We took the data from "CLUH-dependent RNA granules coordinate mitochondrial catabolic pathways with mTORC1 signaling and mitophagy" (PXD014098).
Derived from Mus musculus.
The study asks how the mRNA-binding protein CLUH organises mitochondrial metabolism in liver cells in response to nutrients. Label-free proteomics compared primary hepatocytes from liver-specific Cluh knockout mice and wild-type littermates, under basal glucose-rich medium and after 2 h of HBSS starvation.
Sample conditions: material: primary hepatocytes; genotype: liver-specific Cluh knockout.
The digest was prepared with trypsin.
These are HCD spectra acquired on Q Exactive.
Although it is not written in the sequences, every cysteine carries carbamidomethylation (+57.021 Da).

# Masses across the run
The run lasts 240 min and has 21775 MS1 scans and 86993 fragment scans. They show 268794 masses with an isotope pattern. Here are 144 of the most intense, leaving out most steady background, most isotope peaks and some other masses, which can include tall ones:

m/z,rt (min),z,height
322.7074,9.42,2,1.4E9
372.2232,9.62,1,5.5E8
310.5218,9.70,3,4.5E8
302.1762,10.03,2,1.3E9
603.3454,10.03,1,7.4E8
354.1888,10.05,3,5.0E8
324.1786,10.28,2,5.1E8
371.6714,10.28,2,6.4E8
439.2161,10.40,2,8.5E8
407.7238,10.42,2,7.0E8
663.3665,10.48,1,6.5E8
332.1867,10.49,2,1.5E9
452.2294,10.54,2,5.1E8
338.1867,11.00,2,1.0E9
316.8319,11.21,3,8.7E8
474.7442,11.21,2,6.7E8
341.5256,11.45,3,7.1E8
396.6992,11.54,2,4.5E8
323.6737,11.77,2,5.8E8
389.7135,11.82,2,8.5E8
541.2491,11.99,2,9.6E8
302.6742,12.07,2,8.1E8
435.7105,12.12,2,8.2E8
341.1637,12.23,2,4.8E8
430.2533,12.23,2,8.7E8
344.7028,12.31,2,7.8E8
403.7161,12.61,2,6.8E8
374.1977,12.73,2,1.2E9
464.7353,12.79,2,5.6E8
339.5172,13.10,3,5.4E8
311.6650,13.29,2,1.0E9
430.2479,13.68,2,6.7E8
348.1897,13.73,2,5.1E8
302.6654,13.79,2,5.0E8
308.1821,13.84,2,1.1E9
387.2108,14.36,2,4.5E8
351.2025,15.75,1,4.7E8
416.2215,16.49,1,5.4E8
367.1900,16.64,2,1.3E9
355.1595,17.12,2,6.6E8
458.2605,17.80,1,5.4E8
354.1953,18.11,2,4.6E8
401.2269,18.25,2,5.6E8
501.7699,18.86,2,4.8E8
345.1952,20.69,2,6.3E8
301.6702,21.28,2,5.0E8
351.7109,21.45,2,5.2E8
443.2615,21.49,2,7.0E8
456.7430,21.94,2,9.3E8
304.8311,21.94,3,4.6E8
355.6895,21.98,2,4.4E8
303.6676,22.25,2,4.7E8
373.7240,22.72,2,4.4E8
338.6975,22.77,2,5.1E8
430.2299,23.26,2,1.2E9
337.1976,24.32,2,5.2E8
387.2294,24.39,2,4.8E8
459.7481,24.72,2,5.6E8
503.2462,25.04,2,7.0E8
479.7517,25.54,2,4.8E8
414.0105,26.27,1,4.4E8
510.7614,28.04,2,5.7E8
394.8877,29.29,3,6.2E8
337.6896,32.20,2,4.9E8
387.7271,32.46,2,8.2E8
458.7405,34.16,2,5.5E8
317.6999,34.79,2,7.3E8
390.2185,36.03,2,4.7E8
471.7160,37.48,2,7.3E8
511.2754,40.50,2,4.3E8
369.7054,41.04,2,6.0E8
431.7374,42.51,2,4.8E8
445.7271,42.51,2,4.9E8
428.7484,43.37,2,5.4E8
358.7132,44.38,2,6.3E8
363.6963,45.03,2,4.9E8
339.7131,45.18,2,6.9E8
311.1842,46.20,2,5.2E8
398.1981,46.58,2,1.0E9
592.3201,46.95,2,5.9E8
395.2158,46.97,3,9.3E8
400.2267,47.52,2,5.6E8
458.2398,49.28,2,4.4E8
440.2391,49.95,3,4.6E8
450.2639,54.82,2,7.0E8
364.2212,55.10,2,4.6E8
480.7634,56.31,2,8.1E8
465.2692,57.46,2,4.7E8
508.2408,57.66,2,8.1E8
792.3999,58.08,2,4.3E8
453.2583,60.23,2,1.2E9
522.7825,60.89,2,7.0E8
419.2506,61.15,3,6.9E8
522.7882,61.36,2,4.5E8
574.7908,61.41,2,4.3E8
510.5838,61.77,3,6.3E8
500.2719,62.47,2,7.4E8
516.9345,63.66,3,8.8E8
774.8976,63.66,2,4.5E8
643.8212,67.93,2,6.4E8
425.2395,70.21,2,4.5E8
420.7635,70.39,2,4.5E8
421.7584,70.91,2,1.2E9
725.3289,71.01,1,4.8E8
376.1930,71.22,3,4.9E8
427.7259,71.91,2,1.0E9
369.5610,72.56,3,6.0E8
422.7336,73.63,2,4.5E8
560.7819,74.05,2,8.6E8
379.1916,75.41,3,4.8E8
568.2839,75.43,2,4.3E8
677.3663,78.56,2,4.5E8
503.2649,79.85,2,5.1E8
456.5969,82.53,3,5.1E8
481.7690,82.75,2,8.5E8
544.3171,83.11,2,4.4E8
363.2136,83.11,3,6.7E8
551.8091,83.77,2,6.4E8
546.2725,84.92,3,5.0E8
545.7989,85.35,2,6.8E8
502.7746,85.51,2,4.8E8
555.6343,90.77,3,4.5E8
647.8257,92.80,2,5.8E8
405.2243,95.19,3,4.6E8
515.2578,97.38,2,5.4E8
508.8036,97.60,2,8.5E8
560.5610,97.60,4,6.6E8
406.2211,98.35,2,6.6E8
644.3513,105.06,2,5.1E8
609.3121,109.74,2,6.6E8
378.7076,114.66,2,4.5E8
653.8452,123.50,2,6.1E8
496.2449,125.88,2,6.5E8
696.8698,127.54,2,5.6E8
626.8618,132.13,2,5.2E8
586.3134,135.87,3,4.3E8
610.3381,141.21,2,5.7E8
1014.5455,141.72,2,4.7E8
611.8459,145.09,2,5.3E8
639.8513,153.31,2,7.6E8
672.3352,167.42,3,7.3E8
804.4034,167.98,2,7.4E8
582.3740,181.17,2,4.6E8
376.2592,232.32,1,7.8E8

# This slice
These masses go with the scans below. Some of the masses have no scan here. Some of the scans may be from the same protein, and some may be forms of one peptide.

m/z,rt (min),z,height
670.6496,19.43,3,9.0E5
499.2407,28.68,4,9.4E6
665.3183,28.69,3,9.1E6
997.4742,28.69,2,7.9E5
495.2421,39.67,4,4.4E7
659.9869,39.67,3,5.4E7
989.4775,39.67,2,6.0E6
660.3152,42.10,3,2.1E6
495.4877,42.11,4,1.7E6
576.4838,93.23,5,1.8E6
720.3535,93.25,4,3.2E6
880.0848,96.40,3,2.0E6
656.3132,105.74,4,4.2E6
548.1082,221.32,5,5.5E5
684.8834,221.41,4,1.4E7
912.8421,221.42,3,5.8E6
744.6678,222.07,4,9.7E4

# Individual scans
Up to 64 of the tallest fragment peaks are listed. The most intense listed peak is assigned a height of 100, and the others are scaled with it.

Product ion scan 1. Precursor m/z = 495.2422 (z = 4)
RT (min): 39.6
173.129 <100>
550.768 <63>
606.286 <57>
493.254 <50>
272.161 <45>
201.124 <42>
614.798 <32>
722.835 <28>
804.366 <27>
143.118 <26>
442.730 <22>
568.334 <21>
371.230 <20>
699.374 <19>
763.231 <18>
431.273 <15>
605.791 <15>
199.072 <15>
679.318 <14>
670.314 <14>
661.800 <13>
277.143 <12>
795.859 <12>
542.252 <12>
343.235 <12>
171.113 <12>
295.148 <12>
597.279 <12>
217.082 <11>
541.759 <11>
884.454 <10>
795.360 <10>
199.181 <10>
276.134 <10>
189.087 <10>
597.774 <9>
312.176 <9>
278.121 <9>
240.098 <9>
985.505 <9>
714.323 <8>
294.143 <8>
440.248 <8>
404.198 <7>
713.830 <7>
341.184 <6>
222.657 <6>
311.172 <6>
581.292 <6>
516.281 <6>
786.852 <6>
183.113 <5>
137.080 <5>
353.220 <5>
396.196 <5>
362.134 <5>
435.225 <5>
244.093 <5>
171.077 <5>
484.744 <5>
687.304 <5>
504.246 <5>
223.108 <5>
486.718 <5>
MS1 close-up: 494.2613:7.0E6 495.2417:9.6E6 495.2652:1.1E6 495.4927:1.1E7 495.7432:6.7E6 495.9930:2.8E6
Top hit: TVAVYSEQDTGQMHRQK
Chance of being right: 0.99
Lower-ranked matches: none
Source protein: Pyruvate carboxylase, mitochondrial (Pc, Q05920)
Peak identities:
173.129 <100> (a2)
550.768 <63> (y9²⁺)
606.286 <57> (y10-NH3²⁺)
493.254 <50> (y8²⁺)
272.161 <45> (b3)
201.124 <42> (b2)
614.798 <32> (y10²⁺)
722.835 <28> (y12²⁺)
804.366 <27> (y13²⁺)
143.118 <26> (VA-CO internal)
442.730 <22> (y7²⁺)
568.334 <21> (y4)
371.230 <20> (b4)
699.374 <19> (y5)
763.231 <18> (n/a)
431.273 <15> (y3)
605.791 <15> (y10-H2O²⁺)
199.072 <15> (SE-H2O internal)
679.318 <14> (y11²⁺)
670.314 <14> (y11-H2O²⁺)
661.800 <13> (n/a)
277.143 <12> (n/a)
795.859 <12> (y13-NH3²⁺)
542.252 <12> (y9-NH3²⁺)
343.235 <12> (a4)
171.113 <12> (VA internal)
295.148 <12> (n/a)
597.279 <12> (n/a)
217.082 <11> (SE internal)
541.759 <11> (y9-H2O²⁺)
884.454 <10> (y7)
795.360 <10> (y13-H2O²⁺)
199.181 <10> (n/a)
276.134 <10> (n/a)
189.087 <10> (SE-CO internal)
597.774 <9> (n/a)
312.176 <9> (n/a)
278.121 <9> (n/a)
240.098 <9> (n/a)
985.505 <9> (y8)
714.323 <8> (y12-NH3²⁺)
294.143 <8> (n/a)
440.248 <8> (n/a)
404.198 <7> (n/a)
713.830 <7> (y12-H2O²⁺)
341.184 <6> (n/a)
222.657 <6> (n/a)
311.172 <6> (n/a)
581.292 <6> (n/a)
516.281 <6> (b5-H2O)
786.852 <6> (n/a)
183.113 <5> (b2-H2O)
137.080 <5> (n/a)
353.220 <5> (b4-H2O)
396.196 <5> (n/a)
362.134 <5> (n/a)
435.225 <5> (n/a)
244.093 <5> (QD internal)
171.077 <5> (n/a)
484.744 <5> (y8-NH3²⁺)
687.304 <5> (n/a)
504.246 <5> (n/a)
223.108 <5> (n/a)
486.718 <5> (n/a)

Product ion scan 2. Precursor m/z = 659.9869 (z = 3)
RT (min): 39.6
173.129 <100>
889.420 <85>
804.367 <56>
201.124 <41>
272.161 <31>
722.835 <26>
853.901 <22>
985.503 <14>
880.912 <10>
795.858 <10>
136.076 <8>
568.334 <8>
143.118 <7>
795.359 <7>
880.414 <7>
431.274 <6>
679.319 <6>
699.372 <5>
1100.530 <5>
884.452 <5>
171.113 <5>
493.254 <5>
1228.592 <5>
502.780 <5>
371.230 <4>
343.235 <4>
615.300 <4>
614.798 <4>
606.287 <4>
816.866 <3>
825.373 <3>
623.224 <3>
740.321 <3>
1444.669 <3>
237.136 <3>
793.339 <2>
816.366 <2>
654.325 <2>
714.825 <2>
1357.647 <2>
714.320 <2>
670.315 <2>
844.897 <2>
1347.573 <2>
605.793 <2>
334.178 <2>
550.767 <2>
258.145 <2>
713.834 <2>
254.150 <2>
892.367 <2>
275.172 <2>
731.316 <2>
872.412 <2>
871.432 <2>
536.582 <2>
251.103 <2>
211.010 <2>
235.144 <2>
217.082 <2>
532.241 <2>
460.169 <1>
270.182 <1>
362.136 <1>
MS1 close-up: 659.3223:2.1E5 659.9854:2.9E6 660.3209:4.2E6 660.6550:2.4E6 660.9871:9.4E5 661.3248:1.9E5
The same neutral mass as scan 1, in a different charge state and at about the same time. The peaks in common include scan 1's y7, y8, y8²⁺, y9²⁺, y10²⁺, y11²⁺, y12²⁺ and y13²⁺.
Top hit: TVAVYSEQDTGQMHRQK
Chance of being right: 0.99
Lower-ranked matches: none
Source protein: Pyruvate carboxylase, mitochondrial (Pc, Q05920)
Peak identities:
173.129 <100> (a2)
889.420 <85> (y15²⁺)
804.367 <56> (y13²⁺)
201.124 <41> (b2)
272.161 <31> (b3)
722.835 <26> (y12²⁺)
853.901 <22> (y14²⁺)
985.503 <14> (y8)
880.912 <10> (y15-NH3²⁺)
795.858 <10> (y13-NH3²⁺)
136.076 <8> (Y immonium)
568.334 <8> (y4)
143.118 <7> (VA-CO internal)
795.359 <7> (y13-H2O²⁺)
880.414 <7> (y15-H2O²⁺)
431.274 <6> (y3)
679.319 <6> (y11²⁺)
699.372 <5> (y5)
1100.530 <5> (y9)
884.452 <5> (y7)
171.113 <5> (VA internal)
493.254 <5> (y8²⁺)
1228.592 <5> (y10)
502.780 <5> (n/a)
371.230 <4> (b4)
343.235 <4> (a4)
615.300 <4> (y10²⁺ iso1)
614.798 <4> (y10²⁺)
606.287 <4> (y10-NH3²⁺)
816.866 <3> (n/a)
825.373 <3> (n/a)
623.224 <3> (n/a)
740.321 <3> (n/a)
1444.669 <3> (y12)
237.136 <3> (n/a)
793.339 <2> (n/a)
816.366 <2> (n/a)
654.325 <2> (n/a)
714.825 <2> (y12-NH3²⁺ iso1)
1357.647 <2> (n/a)
714.320 <2> (y12-NH3²⁺)
670.315 <2> (y11-H2O²⁺)
844.897 <2> (y14-H2O²⁺)
1347.573 <2> (n/a)
605.793 <2> (y10-H2O²⁺)
334.178 <2> (AVY internal)
550.767 <2> (y9²⁺)
258.145 <2> (y2-NH3)
713.834 <2> (y12-H2O²⁺)
254.150 <2> (b3-H2O)
892.367 <2> (n/a)
275.172 <2> (y2)
731.316 <2> (n/a)
872.412 <2> (n/a)
871.432 <2> (n/a)
536.582 <2> (n/a)
251.103 <2> (YS internal)
211.010 <2> (n/a)
235.144 <2> (n/a)
217.082 <2> (SE internal)
532.241 <2> (n/a)
460.169 <1> (SEQD internal)
270.182 <1> (VAV internal)
362.136 <1> (n/a)

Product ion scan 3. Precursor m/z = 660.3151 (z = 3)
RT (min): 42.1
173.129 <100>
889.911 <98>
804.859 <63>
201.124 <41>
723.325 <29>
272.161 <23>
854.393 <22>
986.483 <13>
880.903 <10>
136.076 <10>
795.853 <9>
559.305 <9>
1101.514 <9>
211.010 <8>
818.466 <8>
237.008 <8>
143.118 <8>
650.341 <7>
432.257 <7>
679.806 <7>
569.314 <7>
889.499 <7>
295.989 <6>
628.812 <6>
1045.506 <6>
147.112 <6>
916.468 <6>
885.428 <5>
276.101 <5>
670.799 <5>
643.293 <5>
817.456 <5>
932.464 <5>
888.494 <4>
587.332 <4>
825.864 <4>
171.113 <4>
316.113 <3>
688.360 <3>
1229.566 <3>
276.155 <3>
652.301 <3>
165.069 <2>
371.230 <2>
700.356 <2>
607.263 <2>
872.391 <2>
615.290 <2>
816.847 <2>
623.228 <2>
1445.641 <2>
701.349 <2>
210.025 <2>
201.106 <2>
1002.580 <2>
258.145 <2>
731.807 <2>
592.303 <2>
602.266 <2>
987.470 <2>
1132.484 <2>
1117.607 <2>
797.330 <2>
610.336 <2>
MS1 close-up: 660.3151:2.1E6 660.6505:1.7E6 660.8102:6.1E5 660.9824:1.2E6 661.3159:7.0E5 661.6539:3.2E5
Against scan 1, the neutral mass is about 0.98 Da heavier. The peaks in common include scan 1's b2, b3 and b4. Moved by the same mass: scan 1's y3 to 432.257, y4 to 569.314, y5 to 700.356, y7 to 885.428, y8 to 986.483.
Top hit: TVAVYSEQDTGQMHRQ(+0.98)K
Chance of being right: 0.99
Lower-ranked matches: none
Source protein: Pyruvate carboxylase, mitochondrial (Pc, Q05920)
Peak identities:
173.129 <100> (a2)
889.911 <98> (y15²⁺)
804.859 <63> (y13²⁺)
201.124 <41> (b2)
723.325 <29> (y12²⁺)
272.161 <23> (b3)
854.393 <22> (y14²⁺)
986.483 <13> (y8)
880.903 <10> (y15-H2O²⁺)
136.076 <10> (Y immonium)
795.853 <9> (y13-H2O²⁺)
559.305 <9> (n/a)
1101.514 <9> (y9)
211.010 <8> (n/a)
818.466 <8> (n/a)
237.008 <8> (n/a)
143.118 <8> (VA-CO internal)
650.341 <7> (n/a)
432.257 <7> (y3)
679.806 <7> (y11²⁺)
569.314 <7> (y4)
889.499 <7> (n/a)
295.989 <6> (n/a)
628.812 <6> (n/a)
1045.506 <6> (n/a)
147.112 <6> (y1)
916.468 <6> (n/a)
885.428 <5> (y7)
276.101 <5> (n/a)
670.799 <5> (y11-H2O²⁺)
643.293 <5> (n/a)
817.456 <5> (n/a)
932.464 <5> (n/a)
888.494 <4> (n/a)
587.332 <4> (n/a)
825.864 <4> (n/a)
171.113 <4> (VA internal)
316.113 <3> (n/a)
688.360 <3> (n/a)
1229.566 <3> (y10)
276.155 <3> (y2)
652.301 <3> (n/a)
165.069 <2> (n/a)
371.230 <2> (b4)
700.356 <2> (y5)
607.263 <2> (n/a)
872.391 <2> (n/a)
615.290 <2> (y10²⁺)
816.847 <2> (n/a)
623.228 <2> (n/a)
1445.641 <2> (y12)
701.349 <2> (n/a)
210.025 <2> (n/a)
201.106 <2> (n/a)
1002.580 <2> (n/a)
258.145 <2> (y2-H2O)
731.807 <2> (n/a)
592.303 <2> (n/a)
602.266 <2> (n/a)
987.470 <2> (n/a)
1132.484 <2> (n/a)
1117.607 <2> (n/a)
797.330 <2> (n/a)
610.336 <2> (n/a)

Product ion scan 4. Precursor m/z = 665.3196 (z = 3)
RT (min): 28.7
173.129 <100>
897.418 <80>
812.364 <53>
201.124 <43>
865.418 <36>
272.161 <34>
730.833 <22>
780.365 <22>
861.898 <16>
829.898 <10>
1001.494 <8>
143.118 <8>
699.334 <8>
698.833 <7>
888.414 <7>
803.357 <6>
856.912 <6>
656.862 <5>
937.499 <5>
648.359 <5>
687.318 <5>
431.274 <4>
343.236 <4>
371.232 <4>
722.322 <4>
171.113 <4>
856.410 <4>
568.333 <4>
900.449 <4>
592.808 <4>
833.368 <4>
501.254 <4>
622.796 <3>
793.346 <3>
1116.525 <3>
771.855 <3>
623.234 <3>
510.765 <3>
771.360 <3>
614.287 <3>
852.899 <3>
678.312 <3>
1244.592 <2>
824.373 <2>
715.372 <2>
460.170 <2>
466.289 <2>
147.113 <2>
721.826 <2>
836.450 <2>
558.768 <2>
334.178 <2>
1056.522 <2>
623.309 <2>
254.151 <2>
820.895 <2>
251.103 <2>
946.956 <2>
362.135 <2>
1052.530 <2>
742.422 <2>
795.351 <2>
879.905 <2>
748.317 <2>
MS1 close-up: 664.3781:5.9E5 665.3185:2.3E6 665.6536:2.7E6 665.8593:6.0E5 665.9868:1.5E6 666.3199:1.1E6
Against scan 1, this peptide measures about 16.00 Da heavier. Recurring here: scan 1's b2, b3, b4, y3 and y4. Shifted by that mass, divided by the ion's charge: scan 1's y5 to 715.372, y7 to 900.449, y8 to 1001.494, y8²⁺ to 501.254, y9²⁺ to 558.768.
Top hit: TVAVYSEQDTGQM(+15.99)HRQK
Chance of being right: 0.99
Lower-ranked matches: none
Source protein: Pyruvate carboxylase, mitochondrial (Pc, Q05920)
Peak identities:
173.129 <100> (a2)
897.418 <80> (y15²⁺)
812.364 <53> (y13²⁺)
201.124 <43> (b2)
865.418 <36> (y15-CH4SO²⁺)
272.161 <34> (b3)
730.833 <22> (y12²⁺)
780.365 <22> (y13-CH4SO²⁺)
861.898 <16> (y14²⁺)
829.898 <10> (y14-CH4SO²⁺)
1001.494 <8> (y8)
143.118 <8> (VA-CO internal)
699.334 <8> (y12-CH4SO²⁺ iso1)
698.833 <7> (y12-CH4SO²⁺)
888.414 <7> (y15-H2O²⁺)
803.357 <6> (y13-H2O²⁺)
856.912 <6> (n/a)
656.862 <5> (n/a)
937.499 <5> (y8-CH4SO)
648.359 <5> (n/a)
687.318 <5> (y11²⁺)
431.274 <4> (y3)
343.236 <4> (a4)
371.232 <4> (b4)
722.322 <4> (y12-NH3²⁺)
171.113 <4> (VA internal)
856.410 <4> (n/a)
568.333 <4> (y4)
900.449 <4> (y7)
592.808 <4> (n/a)
833.368 <4> (n/a)
501.254 <4> (y8²⁺)
622.796 <3> (y10²⁺)
793.346 <3> (n/a)
1116.525 <3> (y9)
771.855 <3> (n/a)
623.234 <3> (n/a)
510.765 <3> (n/a)
771.360 <3> (n/a)
614.287 <3> (y10-NH3²⁺)
852.899 <3> (y14-H2O²⁺)
678.312 <3> (y11-H2O²⁺)
1244.592 <2> (y10)
824.373 <2> (n/a)
715.372 <2> (y5)
460.170 <2> (SEQD internal)
466.289 <2> (n/a)
147.113 <2> (y1)
721.826 <2> (y12-H2O²⁺)
836.450 <2> (y7-CH4SO)
558.768 <2> (y9²⁺)
334.178 <2> (AVY internal)
1056.522 <2> (n/a)
623.309 <2> (n/a)
254.151 <2> (b3-H2O)
820.895 <2> (n/a)
251.103 <2> (YS internal)
946.956 <2> (y16²⁺)
362.135 <2> (n/a)
1052.530 <2> (y9-CH4SO)
742.422 <2> (n/a)
795.351 <2> (n/a)
879.905 <2> (n/a)
748.317 <2> (n/a)

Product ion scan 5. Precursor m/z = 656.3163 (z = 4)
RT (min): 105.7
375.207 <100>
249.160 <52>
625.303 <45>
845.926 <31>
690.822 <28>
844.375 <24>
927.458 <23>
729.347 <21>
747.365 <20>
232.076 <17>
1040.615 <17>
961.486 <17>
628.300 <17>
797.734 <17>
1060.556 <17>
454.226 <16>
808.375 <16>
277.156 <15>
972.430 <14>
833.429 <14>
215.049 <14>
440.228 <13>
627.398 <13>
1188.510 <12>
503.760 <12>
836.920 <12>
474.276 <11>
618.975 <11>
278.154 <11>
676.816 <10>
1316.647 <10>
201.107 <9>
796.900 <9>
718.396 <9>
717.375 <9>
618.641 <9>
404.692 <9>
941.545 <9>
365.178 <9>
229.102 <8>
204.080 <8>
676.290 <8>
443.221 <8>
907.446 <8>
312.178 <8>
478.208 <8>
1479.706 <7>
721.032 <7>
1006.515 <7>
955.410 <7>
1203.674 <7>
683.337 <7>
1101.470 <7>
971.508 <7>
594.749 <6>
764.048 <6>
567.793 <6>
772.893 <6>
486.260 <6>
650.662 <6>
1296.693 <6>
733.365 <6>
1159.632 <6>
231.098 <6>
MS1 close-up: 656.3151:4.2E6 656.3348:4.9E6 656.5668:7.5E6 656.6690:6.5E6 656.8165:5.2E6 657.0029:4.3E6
Top hit: ACTELGIRTVAVYSEQDTGQMHR
Chance of being right: 0.99
Lower-ranked matches: none
Source protein: Pyruvate carboxylase, mitochondrial (Pc, Q05920)
Peak identities:
375.207 <100> (n/a)
249.160 <52> (n/a)
625.303 <45> (n/a)
845.926 <31> (n/a)
690.822 <28> (n/a)
844.375 <24> (y7)
927.458 <23> (n/a)
729.347 <21> (y6)
747.365 <20> (n/a)
232.076 <17> (b2)
1040.615 <17> (n/a)
961.486 <17> (n/a)
628.300 <17> (y5)
797.734 <17> (y21³⁺)
1060.556 <17> (n/a)
454.226 <16> (n/a)
808.375 <16> (n/a)
277.156 <15> (n/a)
972.430 <14> (y8)
833.429 <14> (n/a)
215.049 <14> (n/a)
440.228 <13> (n/a)
627.398 <13> (n/a)
1188.510 <12> (y10)
503.760 <12> (n/a)
836.920 <12> (n/a)
474.276 <11> (n/a)
618.975 <11> (n/a)
278.154 <11> (n/a)
676.816 <10> (n/a)
1316.647 <10> (n/a)
201.107 <9> (n/a)
796.900 <9> (n/a)
718.396 <9> (n/a)
717.375 <9> (n/a)
618.641 <9> (n/a)
404.692 <9> (n/a)
941.545 <9> (n/a)
365.178 <9> (y6²⁺)
229.102 <8> (n/a)
204.080 <8> (a2)
676.290 <8> (y11²⁺)
443.221 <8> (y3)
907.446 <8> (n/a)
312.178 <8> (y2)
478.208 <8> (y8-NH3²⁺)
1479.706 <7> (n/a)
721.032 <7> (y19³⁺)
1006.515 <7> (n/a)
955.410 <7> (y8-NH3)
1203.674 <7> (n/a)
683.337 <7> (y18³⁺)
1101.470 <7> (y9)
971.508 <7> (n/a)
594.749 <6> (n/a)
764.048 <6> (y20³⁺)
567.793 <6> (n/a)
772.893 <6> (n/a)
486.260 <6> (n/a)
650.662 <6> (n/a)
1296.693 <6> (n/a)
733.365 <6> (n/a)
1159.632 <6> (n/a)
231.098 <6> (n/a)
Probable co-eluting peptide: LYEQHHVVQDMLVPMK/3 at m/z 656.33, with b2 277.156, y2 278.154, y3 375.207, y4 474.276, y6 718.396, b6 808.375, y7 833.429, b7 907.446, y8 961.486, b8 1006.515, y9 1060.556

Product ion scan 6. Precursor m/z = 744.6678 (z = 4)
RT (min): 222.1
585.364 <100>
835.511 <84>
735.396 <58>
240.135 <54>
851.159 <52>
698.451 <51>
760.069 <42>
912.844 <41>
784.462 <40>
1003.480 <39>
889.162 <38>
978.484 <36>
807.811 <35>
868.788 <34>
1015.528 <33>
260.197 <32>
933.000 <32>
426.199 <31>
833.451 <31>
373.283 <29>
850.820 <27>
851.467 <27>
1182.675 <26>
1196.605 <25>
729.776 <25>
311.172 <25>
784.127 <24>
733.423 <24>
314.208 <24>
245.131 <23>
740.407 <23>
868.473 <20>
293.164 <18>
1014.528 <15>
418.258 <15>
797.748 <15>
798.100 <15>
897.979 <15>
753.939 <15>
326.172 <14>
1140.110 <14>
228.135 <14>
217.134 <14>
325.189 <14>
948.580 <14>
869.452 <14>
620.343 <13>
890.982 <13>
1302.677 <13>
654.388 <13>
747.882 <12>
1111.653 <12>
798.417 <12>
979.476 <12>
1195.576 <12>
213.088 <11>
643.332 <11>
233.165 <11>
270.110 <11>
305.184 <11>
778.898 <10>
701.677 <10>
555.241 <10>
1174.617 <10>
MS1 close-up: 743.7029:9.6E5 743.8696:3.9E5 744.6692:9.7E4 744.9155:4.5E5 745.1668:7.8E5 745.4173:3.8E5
Top hit: (-17.03)-QKADEAYLIGRGLAPVQAYLHIPDIIK
Chance of being right: 0.99
Lower-ranked matches: none
Source protein: Pyruvate carboxylase, mitochondrial (Pc, Q05920)
Peak identities:
585.364 <100> (y5)
835.511 <84> (y7)
735.396 <58> (b14²⁺)
240.135 <54> (b2)
851.159 <52> (y23³⁺ iso1)
698.451 <51> (y6)
760.069 <42> (b21³⁺)
912.844 <41> (y25³⁺)
784.462 <40> (y21³⁺ iso1)
1003.480 <39> (n/a)
889.162 <38> (y24³⁺)
978.484 <36> (n/a)
807.811 <35> (y22³⁺)
868.788 <34> (n/a)
1015.528 <33> (b9)
260.197 <32> (y2)
933.000 <32> (b18²⁺)
426.199 <31> (b4)
833.451 <31> (b16²⁺)
373.283 <29> (y3)
850.820 <27> (y23³⁺)
851.467 <27> (n/a)
1182.675 <26> (y10)
1196.605 <25> (n/a)
729.776 <25> (y20³⁺)
311.172 <25> (b3)
784.127 <24> (y21³⁺)
733.423 <24> (n/a)
314.208 <24> (n/a)
245.131 <23> (n/a)
740.407 <23> (precursor-NH3⁴⁺)
868.473 <20> (b24³⁺)
293.164 <18> (b3-H2O)
1014.528 <15> (b19²⁺)
418.258 <15> (y7²⁺)
797.748 <15> (n/a)
798.100 <15> (n/a)
897.979 <15> (n/a)
753.939 <15> (y13²⁺)
326.172 <14> (IPD internal)
1140.110 <14> (n/a)
228.135 <14> (VQ internal)
217.134 <14> (n/a)
325.189 <14> (PVQ internal)
948.580 <14> (y8)
869.452 <14> (n/a)
620.343 <13> (n/a)
890.982 <13> (n/a)
1302.677 <13> (n/a)
654.388 <13> (y18³⁺)
747.882 <12> (n/a)
1111.653 <12> (y9)
798.417 <12> (n/a)
979.476 <12> (n/a)
1195.576 <12> (n/a)
213.088 <11> (PD internal)
643.332 <11> (b12²⁺)
233.165 <11> (n/a)
270.110 <11> (n/a)
305.184 <11> (n/a)
778.898 <10> (n/a)
701.677 <10> (n/a)
555.241 <10> (b5)
1174.617 <10> (n/a)

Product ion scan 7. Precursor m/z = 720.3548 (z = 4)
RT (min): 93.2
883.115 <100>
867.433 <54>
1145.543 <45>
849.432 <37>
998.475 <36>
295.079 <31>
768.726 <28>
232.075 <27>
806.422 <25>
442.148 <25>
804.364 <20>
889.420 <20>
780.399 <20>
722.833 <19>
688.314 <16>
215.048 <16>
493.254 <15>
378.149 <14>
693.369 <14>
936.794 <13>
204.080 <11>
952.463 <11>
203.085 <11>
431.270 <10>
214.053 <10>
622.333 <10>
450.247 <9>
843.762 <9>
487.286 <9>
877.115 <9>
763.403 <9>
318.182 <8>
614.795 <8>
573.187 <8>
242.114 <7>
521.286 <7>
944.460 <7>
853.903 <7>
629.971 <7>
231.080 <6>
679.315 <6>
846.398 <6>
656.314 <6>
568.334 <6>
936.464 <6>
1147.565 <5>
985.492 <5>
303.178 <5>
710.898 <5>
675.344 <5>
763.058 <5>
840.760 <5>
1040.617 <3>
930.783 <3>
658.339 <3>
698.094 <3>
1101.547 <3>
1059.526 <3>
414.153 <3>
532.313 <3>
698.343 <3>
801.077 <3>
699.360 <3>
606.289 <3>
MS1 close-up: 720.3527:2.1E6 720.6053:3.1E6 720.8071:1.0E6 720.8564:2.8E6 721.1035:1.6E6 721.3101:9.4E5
Against scan 5, the neutral mass is about 256.15 Da heavier. Shared peaks include scan 5's b2. Moved by the same mass, divided by the ion's charge: that scan's y2 to 568.334 (y4 here), y3 to 699.360 (y5 here), y6 to 985.492 (y8 here), y6²⁺ to 493.254 (y8²⁺ here), y11²⁺ to 804.364 (y13²⁺ here).
Top hit: ACTELGIRTVAVYSEQDTGQMHRQK
Chance of being right: 0.99
Lower-ranked matches: none
Source protein: Pyruvate carboxylase, mitochondrial (Pc, Q05920)
Peak identities:
883.115 <100> (y23³⁺)
867.433 <54> (y7-NH3)
1145.543 <45> (n/a)
849.432 <37> (y22³⁺)
998.475 <36> (n/a)
295.079 <31> (n/a)
768.726 <28> (y20³⁺)
232.075 <27> (b2)
806.422 <25> (y21³⁺)
442.148 <25> (n/a)
804.364 <20> (y13²⁺)
889.420 <20> (y15²⁺)
780.399 <20> (n/a)
722.833 <19> (y12²⁺)
688.314 <16> (n/a)
215.048 <16> (n/a)
493.254 <15> (y8²⁺)
378.149 <14> (n/a)
693.369 <14> (n/a)
936.794 <13> (y24³⁺ iso1)
204.080 <11> (a2)
952.463 <11> (n/a)
203.085 <11> (n/a)
431.270 <10> (y3)
214.053 <10> (n/a)
622.333 <10> (n/a)
450.247 <9> (n/a)
843.762 <9> (n/a)
487.286 <9> (n/a)
877.115 <9> (n/a)
763.403 <9> (n/a)
318.182 <8> (n/a)
614.795 <8> (y10²⁺)
573.187 <8> (n/a)
242.114 <7> (n/a)
521.286 <7> (n/a)
944.460 <7> (n/a)
853.903 <7> (y14²⁺)
629.971 <7> (n/a)
231.080 <6> (n/a)
679.315 <6> (y11²⁺)
846.398 <6> (n/a)
656.314 <6> (n/a)
568.334 <6> (y4)
936.464 <6> (y24³⁺)
1147.565 <5> (n/a)
985.492 <5> (y8)
303.178 <5> (n/a)
710.898 <5> (n/a)
675.344 <5> (n/a)
763.058 <5> (n/a)
840.760 <5> (n/a)
1040.617 <3> (n/a)
930.783 <3> (n/a)
658.339 <3> (n/a)
698.094 <3> (n/a)
1101.547 <3> (n/a)
1059.526 <3> (n/a)
414.153 <3> (n/a)
532.313 <3> (n/a)
698.343 <3> (n/a)
801.077 <3> (n/a)
699.360 <3> (y5)
606.289 <3> (y10-NH3²⁺)
Probable co-eluting peptide: M(+15.99)M(+15.99)FMSSATAFQR/2 at m/z 720.31, with b2 295.079, y2 303.178, b3 442.148, y3 450.247, y4 521.286, b4 573.187, y5 622.333, y6 693.369, y7 780.399, y9 998.475, y10 1145.543

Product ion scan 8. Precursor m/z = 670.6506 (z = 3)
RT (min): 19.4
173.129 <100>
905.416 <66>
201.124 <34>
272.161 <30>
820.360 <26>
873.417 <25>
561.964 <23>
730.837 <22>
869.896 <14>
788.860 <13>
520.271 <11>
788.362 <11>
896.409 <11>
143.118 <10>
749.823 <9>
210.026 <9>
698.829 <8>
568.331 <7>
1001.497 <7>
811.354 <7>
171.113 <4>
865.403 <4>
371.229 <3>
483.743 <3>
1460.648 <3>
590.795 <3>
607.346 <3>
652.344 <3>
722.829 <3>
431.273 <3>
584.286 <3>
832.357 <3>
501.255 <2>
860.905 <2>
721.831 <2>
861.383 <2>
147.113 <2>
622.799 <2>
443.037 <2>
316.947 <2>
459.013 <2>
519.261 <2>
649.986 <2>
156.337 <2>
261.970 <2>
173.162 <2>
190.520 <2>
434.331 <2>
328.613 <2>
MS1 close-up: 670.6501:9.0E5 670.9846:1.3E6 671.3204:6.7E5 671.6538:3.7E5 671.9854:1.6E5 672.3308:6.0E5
Top hit: TVAVYSEQDTGQM(+31.99)HRQK
Chance of being right: 0.30
Lower-ranked matches: none
Source protein: Pyruvate carboxylase, mitochondrial (Pc, Q05920), if the peptide is right
Peak identities:
173.129 <100> (a2)
905.416 <66> (y15²⁺)
201.124 <34> (b2)
272.161 <30> (b3)
820.360 <26> (y13²⁺)
873.417 <25> (n/a)
561.964 <23> (n/a)
730.837 <22> (n/a)
869.896 <14> (y14²⁺)
788.860 <13> (n/a)
520.271 <11> (n/a)
788.362 <11> (n/a)
896.409 <11> (y15-H2O²⁺)
143.118 <10> (VA-CO internal)
749.823 <9> (n/a)
210.026 <9> (n/a)
698.829 <8> (n/a)
568.331 <7> (y4)
1001.497 <7> (n/a)
811.354 <7> (y13-H2O²⁺)
171.113 <4> (VA internal)
865.403 <4> (n/a)
371.229 <3> (b4)
483.743 <3> (n/a)
1460.648 <3> (n/a)
590.795 <3> (n/a)
607.346 <3> (n/a)
652.344 <3> (n/a)
722.829 <3> (n/a)
431.273 <3> (y3)
584.286 <3> (n/a)
832.357 <3> (n/a)
501.255 <2> (n/a)
860.905 <2> (n/a)
721.831 <2> (n/a)
861.383 <2> (n/a)
147.113 <2> (y1)
622.799 <2> (n/a)
443.037 <2> (n/a)
316.947 <2> (n/a)
459.013 <2> (n/a)
519.261 <2> (n/a)
649.986 <2> (n/a)
156.337 <2> (n/a)
261.970 <2> (n/a)
173.162 <2> (n/a)
190.520 <2> (n/a)
434.331 <2> (n/a)
328.613 <2> (n/a)

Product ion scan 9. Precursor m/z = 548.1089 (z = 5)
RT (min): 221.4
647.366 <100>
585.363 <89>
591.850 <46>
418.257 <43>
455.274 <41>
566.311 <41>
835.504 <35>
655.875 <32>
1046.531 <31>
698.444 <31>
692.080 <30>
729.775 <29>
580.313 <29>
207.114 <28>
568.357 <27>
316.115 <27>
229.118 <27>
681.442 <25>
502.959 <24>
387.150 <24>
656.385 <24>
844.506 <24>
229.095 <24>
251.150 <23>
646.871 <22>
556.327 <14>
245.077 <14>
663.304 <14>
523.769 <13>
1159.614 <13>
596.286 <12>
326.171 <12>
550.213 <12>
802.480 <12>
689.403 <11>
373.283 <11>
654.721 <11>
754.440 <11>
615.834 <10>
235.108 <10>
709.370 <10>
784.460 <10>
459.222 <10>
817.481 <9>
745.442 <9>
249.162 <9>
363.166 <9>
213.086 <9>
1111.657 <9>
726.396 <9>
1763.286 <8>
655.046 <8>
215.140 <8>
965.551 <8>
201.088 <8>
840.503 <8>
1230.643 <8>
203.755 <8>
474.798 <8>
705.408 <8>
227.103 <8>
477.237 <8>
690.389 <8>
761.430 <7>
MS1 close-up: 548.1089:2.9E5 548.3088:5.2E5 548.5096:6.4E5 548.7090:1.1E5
Against scan 6, the neutral mass is about 239.13 Da lighter. Recurring here: scan 6's y3, y5, y6, y7, y7²⁺, y9 and y20³⁺. Moved by the same mass, divided by the ion's charge: that scan's b5 to 316.115 (b3 here), b12²⁺ to 523.769 (b10²⁺ here), b14²⁺ to 615.834 (b12²⁺ here).
Top hit: ADEAYLIGRGLAPVQAYLHIPDIIK
Chance of being right: 0.99
Lower-ranked matches: none
Source protein: Pyruvate carboxylase, mitochondrial (Pc, Q05920)
Peak identities:
647.366 <100> (y11-NH3²⁺)
585.363 <89> (y5)
591.850 <46> (y10²⁺)
418.257 <43> (y7²⁺)
455.274 <41> (n/a)
566.311 <41> (n/a)
835.504 <35> (y7)
655.875 <32> (y11²⁺)
1046.531 <31> (b10)
698.444 <31> (y6)
692.080 <30> (y19³⁺)
729.775 <29> (y20³⁺)
580.313 <29> (b11²⁺)
207.114 <28> (AY-CO internal)
568.357 <27> (n/a)
316.115 <27> (b3)
229.118 <27> (DI internal)
681.442 <25> (n/a)
502.959 <24> (y13³⁺)
387.150 <24> (b4)
656.385 <24> (n/a)
844.506 <24> (n/a)
229.095 <24> (n/a)
251.150 <23> (LH internal)
646.871 <22> (y11-H2O²⁺)
556.327 <14> (y9²⁺)
245.077 <14> (DE internal)
663.304 <14> (b6)
523.769 <13> (b10²⁺)
1159.614 <13> (b11)
596.286 <12> (n/a)
326.171 <12> (IPD internal)
550.213 <12> (b5)
802.480 <12> (n/a)
689.403 <11> (n/a)
373.283 <11> (y3)
654.721 <11> (n/a)
754.440 <11> (n/a)
615.834 <10> (b12²⁺)
235.108 <10> (AY internal)
709.370 <10> (n/a)
784.460 <10> (n/a)
459.222 <10> (n/a)
817.481 <9> (y7-H2O)
745.442 <9> (n/a)
249.162 <9> (n/a)
363.166 <9> (QAY internal)
213.086 <9> (PD internal)
1111.657 <9> (y9)
726.396 <9> (n/a)
1763.286 <8> (n/a)
655.046 <8> (n/a)
215.140 <8> (n/a)
965.551 <8> (n/a)
201.088 <8> (EA internal)
840.503 <8> (n/a)
1230.643 <8> (b12)
203.755 <8> (n/a)
474.798 <8> (y8²⁺)
705.408 <8> (y12²⁺)
227.103 <8> (n/a)
477.237 <8> (EAYL internal)
690.389 <8> (n/a)
761.430 <7> (n/a)

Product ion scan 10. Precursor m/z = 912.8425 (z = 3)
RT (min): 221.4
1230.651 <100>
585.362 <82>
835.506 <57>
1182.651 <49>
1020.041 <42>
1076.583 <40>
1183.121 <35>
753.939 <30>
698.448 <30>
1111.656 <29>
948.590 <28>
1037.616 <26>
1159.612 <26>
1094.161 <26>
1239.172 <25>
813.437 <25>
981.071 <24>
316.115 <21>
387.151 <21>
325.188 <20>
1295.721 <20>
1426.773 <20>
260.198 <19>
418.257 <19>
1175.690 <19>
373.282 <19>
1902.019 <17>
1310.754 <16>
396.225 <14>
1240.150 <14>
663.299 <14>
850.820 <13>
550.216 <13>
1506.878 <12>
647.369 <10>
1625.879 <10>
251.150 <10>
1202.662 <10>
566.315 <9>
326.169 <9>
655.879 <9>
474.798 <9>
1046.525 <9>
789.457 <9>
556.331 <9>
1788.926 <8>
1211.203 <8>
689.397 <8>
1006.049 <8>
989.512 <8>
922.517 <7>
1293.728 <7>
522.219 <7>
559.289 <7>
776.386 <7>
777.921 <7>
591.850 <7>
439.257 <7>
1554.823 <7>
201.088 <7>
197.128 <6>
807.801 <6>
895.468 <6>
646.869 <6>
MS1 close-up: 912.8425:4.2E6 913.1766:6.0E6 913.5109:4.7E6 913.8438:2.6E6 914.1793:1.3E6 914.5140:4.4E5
The same neutral mass as scan 9, in a different charge state and at about the same time. The peaks in common include that scan's y6, y7, y7²⁺, y8²⁺, y9, y9²⁺, y10²⁺ and y11²⁺.
Top hit: ADEAYLIGRGLAPVQAYLHIPDIIK
Chance of being right: 0.99
Lower-ranked matches: none
Source protein: Pyruvate carboxylase, mitochondrial (Pc, Q05920)
Peak identities:
1230.651 <100> (b12)
585.362 <82> (y5)
835.506 <57> (y7)
1182.651 <49> (n/a)
1020.041 <42> (b19²⁺)
1076.583 <40> (b20²⁺)
1183.121 <35> (n/a)
753.939 <30> (y13²⁺)
698.448 <30> (y6)
1111.656 <29> (y9)
948.590 <28> (y8)
1037.616 <26> (y19²⁺)
1159.612 <26> (b11)
1094.161 <26> (y20²⁺)
1239.172 <25> (b23²⁺)
813.437 <25> (b16²⁺)
981.071 <24> (y18²⁺)
316.115 <21> (b3)
387.151 <21> (b4)
325.188 <20> (PVQ internal)
1295.721 <20> (n/a)
1426.773 <20> (b14)
260.198 <19> (y2)
418.257 <19> (y7²⁺)
1175.690 <19> (y21²⁺)
373.282 <19> (y3)
1902.019 <17> (b18)
1310.754 <16> (y11)
396.225 <14> (APVQ internal)
1240.150 <14> (n/a)
663.299 <14> (b6)
850.820 <13> (y23³⁺)
550.216 <13> (b5)
1506.878 <12> (y13)
647.369 <10> (y11-NH3²⁺)
1625.879 <10> (b16)
251.150 <10> (LH internal)
1202.662 <10> (a12)
566.315 <9> (n/a)
326.169 <9> (n/a)
655.879 <9> (y11²⁺)
474.798 <9> (y8²⁺)
1046.525 <9> (b10)
789.457 <9> (y14²⁺)
556.331 <9> (y9²⁺)
1788.926 <8> (b17)
1211.203 <8> (y22²⁺)
689.397 <8> (n/a)
1006.049 <8> (n/a)
989.512 <8> (b9)
922.517 <7> (n/a)
1293.728 <7> (y11-NH3)
522.219 <7> (a5)
559.289 <7> (PVQAY internal)
776.386 <7> (b7)
777.921 <7> (b15²⁺)
591.850 <7> (y10²⁺)
439.257 <7> (IPDI internal)
1554.823 <7> (b15)
201.088 <7> (EA internal)
197.128 <6> (PV internal)
807.801 <6> (n/a)
895.468 <6> (n/a)
646.869 <6> (y11-H2O²⁺)

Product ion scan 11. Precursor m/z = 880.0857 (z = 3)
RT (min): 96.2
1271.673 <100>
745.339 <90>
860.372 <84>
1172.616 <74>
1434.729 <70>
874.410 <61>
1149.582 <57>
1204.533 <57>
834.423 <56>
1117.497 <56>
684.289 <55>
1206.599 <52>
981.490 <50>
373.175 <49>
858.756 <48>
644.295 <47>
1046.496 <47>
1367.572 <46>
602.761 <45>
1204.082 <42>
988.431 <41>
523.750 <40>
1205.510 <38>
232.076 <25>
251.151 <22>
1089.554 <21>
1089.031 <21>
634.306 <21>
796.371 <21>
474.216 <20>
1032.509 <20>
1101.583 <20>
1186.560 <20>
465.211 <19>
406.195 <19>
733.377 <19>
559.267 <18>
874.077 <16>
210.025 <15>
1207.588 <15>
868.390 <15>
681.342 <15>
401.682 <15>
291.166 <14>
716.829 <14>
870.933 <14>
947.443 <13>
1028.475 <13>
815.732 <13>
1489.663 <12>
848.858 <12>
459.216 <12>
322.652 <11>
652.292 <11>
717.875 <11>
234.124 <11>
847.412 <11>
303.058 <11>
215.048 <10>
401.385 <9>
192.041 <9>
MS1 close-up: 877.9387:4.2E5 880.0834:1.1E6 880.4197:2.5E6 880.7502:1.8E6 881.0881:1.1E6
Relative to scan 5, the neutral mass is about 16.00 Da heavier. The peaks in common include that scan's b2. Moved by the same mass, divided by the ion's charge: scan 5's y3 to 459.216, y5 to 644.295, y6 to 745.339, y6²⁺ to 373.175, y7 to 860.372.
Top hit: ACTELGIRTVAVYSEQDTGQM(+15.99)HR
Chance of being right: 0.99
Lower-ranked matches: none
Source protein: Pyruvate carboxylase, mitochondrial (Pc, Q05920)
Peak identities:
1271.673 <100> (b12)
745.339 <90> (y6)
860.372 <84> (y7)
1172.616 <74> (b11)
1434.729 <70> (b13)
874.410 <61> (precursor-NH3³⁺)
1149.582 <57> (n/a)
1204.533 <57> (n/a)
834.423 <56> (n/a)
1117.497 <56> (n/a)
684.289 <55> (y11²⁺)
1206.599 <52> (n/a)
981.490 <50> (n/a)
373.175 <49> (y6²⁺)
858.756 <48> (precursor-CH4SO³⁺)
644.295 <47> (y5)
1046.496 <47> (n/a)
1367.572 <46> (y11)
602.761 <45> (y10²⁺)
1204.082 <42> (y21²⁺)
988.431 <41> (y8)
523.750 <40> (n/a)
1205.510 <38> (n/a)
232.076 <25> (b2)
251.151 <22> (n/a)
1089.554 <21> (n/a)
1089.031 <21> (y19²⁺)
634.306 <21> (n/a)
796.371 <21> (y7-CH4SO)
474.216 <20> (n/a)
1032.509 <20> (y18²⁺)
1101.583 <20> (b10)
1186.560 <20> (n/a)
465.211 <19> (n/a)
406.195 <19> (n/a)
733.377 <19> (n/a)
559.267 <18> (n/a)
874.077 <16> (precursor-H2O³⁺)
210.025 <15> (n/a)
1207.588 <15> (n/a)
868.390 <15> (n/a)
681.342 <15> (y6-CH4SO)
401.682 <15> (n/a)
291.166 <14> (n/a)
716.829 <14> (n/a)
870.933 <14> (n/a)
947.443 <13> (b17²⁺)
1028.475 <13> (n/a)
815.732 <13> (n/a)
1489.663 <12> (n/a)
848.858 <12> (n/a)
459.216 <12> (y3)
322.652 <11> (y5²⁺)
652.292 <11> (y11-CH4SO²⁺)
717.875 <11> (b13²⁺)
234.124 <11> (n/a)
847.412 <11> (n/a)
303.058 <11> (n/a)
215.048 <10> (n/a)
401.385 <9> (n/a)
192.041 <9> (n/a)
Probable co-eluting peptide: LHDEDHTVVASNNGPAFTVEVDGSK/3 at m/z 880.08, with b2 251.151, y3 291.166, y4 406.195, y6 634.306, y7 733.377, y8 834.423, y9 981.490, b9 1046.496, y11 1149.582, y12 1206.599, b14 1489.663

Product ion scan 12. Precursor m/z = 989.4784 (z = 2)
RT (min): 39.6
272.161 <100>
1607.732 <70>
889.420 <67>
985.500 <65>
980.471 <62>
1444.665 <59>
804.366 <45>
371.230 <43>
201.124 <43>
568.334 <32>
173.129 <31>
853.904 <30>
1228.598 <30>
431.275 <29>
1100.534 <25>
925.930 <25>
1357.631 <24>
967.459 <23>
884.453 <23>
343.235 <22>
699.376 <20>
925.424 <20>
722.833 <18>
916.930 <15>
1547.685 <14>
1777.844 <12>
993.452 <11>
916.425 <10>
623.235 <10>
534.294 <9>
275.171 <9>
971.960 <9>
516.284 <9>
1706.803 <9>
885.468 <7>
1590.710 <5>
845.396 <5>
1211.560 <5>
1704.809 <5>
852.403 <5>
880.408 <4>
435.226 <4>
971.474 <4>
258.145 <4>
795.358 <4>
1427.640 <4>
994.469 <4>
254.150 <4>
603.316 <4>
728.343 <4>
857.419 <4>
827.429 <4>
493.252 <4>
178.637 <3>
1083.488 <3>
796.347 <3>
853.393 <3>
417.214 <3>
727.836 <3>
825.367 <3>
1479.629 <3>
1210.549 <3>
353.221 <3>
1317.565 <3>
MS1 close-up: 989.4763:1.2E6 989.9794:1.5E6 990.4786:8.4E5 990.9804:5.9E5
Same neutral mass as scan 1, at another charge and at about the same time. The peaks in common include that scan's y3, y4, y5, y7, y8, y8²⁺, y12²⁺ and y13²⁺.
Top hit: TVAVYSEQDTGQMHRQK
Chance of being right: 0.99
Lower-ranked matches: none
Source protein: Pyruvate carboxylase, mitochondrial (Pc, Q05920)
Peak identities:
272.161 <100> (b3)
1607.732 <70> (y13)
889.420 <67> (y15²⁺)
985.500 <65> (y8)
980.471 <62> (precursor-H2O²⁺)
1444.665 <59> (y12)
804.366 <45> (y13²⁺)
371.230 <43> (b4)
201.124 <43> (b2)
568.334 <32> (y4)
173.129 <31> (a2)
853.904 <30> (y14²⁺)
1228.598 <30> (y10)
431.275 <29> (y3)
1100.534 <25> (y9)
925.930 <25> (n/a)
1357.631 <24> (y11)
967.459 <23> (n/a)
884.453 <23> (y7)
343.235 <22> (a4)
699.376 <20> (y5)
925.424 <20> (n/a)
722.833 <18> (y12²⁺)
916.930 <15> (b16²⁺ iso1)
1547.685 <14> (b14)
1777.844 <12> (y15)
993.452 <11> (b9)
916.425 <10> (b16²⁺)
623.235 <10> (n/a)
534.294 <9> (b5)
275.171 <9> (y2)
971.960 <9> (n/a)
516.284 <9> (b5-H2O)
1706.803 <9> (y14)
885.468 <7> (n/a)
1590.710 <5> (y13-NH3)
845.396 <5> (y14-NH3²⁺)
1211.560 <5> (y10-NH3)
1704.809 <5> (n/a)
852.403 <5> (b15²⁺)
880.408 <4> (y15-H2O²⁺)
435.226 <4> (n/a)
971.474 <4> (n/a)
258.145 <4> (y2-NH3)
795.358 <4> (y13-H2O²⁺)
1427.640 <4> (y12-NH3)
994.469 <4> (n/a)
254.150 <4> (b3-H2O)
603.316 <4> (b6-H2O)
728.343 <4> (n/a)
857.419 <4> (n/a)
827.429 <4> (y6)
493.252 <4> (y8²⁺)
178.637 <3> (n/a)
1083.488 <3> (y9-NH3)
796.347 <3> (n/a)
853.393 <3> (n/a)
417.214 <3> (n/a)
727.836 <3> (n/a)
825.367 <3> (n/a)
1479.629 <3> (n/a)
1210.549 <3> (n/a)
353.221 <3> (b4-H2O)
1317.565 <3> (n/a)

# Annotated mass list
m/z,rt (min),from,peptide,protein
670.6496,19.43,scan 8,TVAVYSEQDTGQM(+31.99)HRQK (only a guess),"Pc, if the peptide is right"
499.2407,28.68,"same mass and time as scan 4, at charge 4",TVAVYSEQDTGQM(+15.99)HRQK,Pc
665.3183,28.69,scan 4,TVAVYSEQDTGQM(+15.99)HRQK,Pc
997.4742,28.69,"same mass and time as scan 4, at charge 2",TVAVYSEQDTGQM(+15.99)HRQK,Pc
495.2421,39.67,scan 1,TVAVYSEQDTGQMHRQK,Pc
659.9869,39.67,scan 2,TVAVYSEQDTGQMHRQK,Pc
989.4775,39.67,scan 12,TVAVYSEQDTGQMHRQK,Pc
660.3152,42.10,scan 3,TVAVYSEQDTGQMHRQ(+0.98)K,Pc
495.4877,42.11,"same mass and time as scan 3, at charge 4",TVAVYSEQDTGQMHRQ(+0.98)K,Pc
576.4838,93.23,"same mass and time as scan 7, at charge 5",ACTELGIRTVAVYSEQDTGQMHRQK,Pc
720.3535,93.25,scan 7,ACTELGIRTVAVYSEQDTGQMHRQK,Pc
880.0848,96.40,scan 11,ACTELGIRTVAVYSEQDTGQM(+15.99)HR,Pc
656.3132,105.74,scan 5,ACTELGIRTVAVYSEQDTGQMHR,Pc
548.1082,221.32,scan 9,ADEAYLIGRGLAPVQAYLHIPDIIK,Pc
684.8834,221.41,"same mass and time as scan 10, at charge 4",ADEAYLIGRGLAPVQAYLHIPDIIK,Pc
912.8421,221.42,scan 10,ADEAYLIGRGLAPVQAYLHIPDIIK,Pc
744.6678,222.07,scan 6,(-17.03)-QKADEAYLIGRGLAPVQAYLHIPDIIK,Pc

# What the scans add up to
- Scans 1, 2, 3, 4, 5, 6, 7, 9, 10, 11 and 12: 5 peptides of Pyruvate carboxylase, mitochondrial (Pc, Q05920). These scans cover residues 55-104 of its 1178 residues. Scan 8 may belong here too.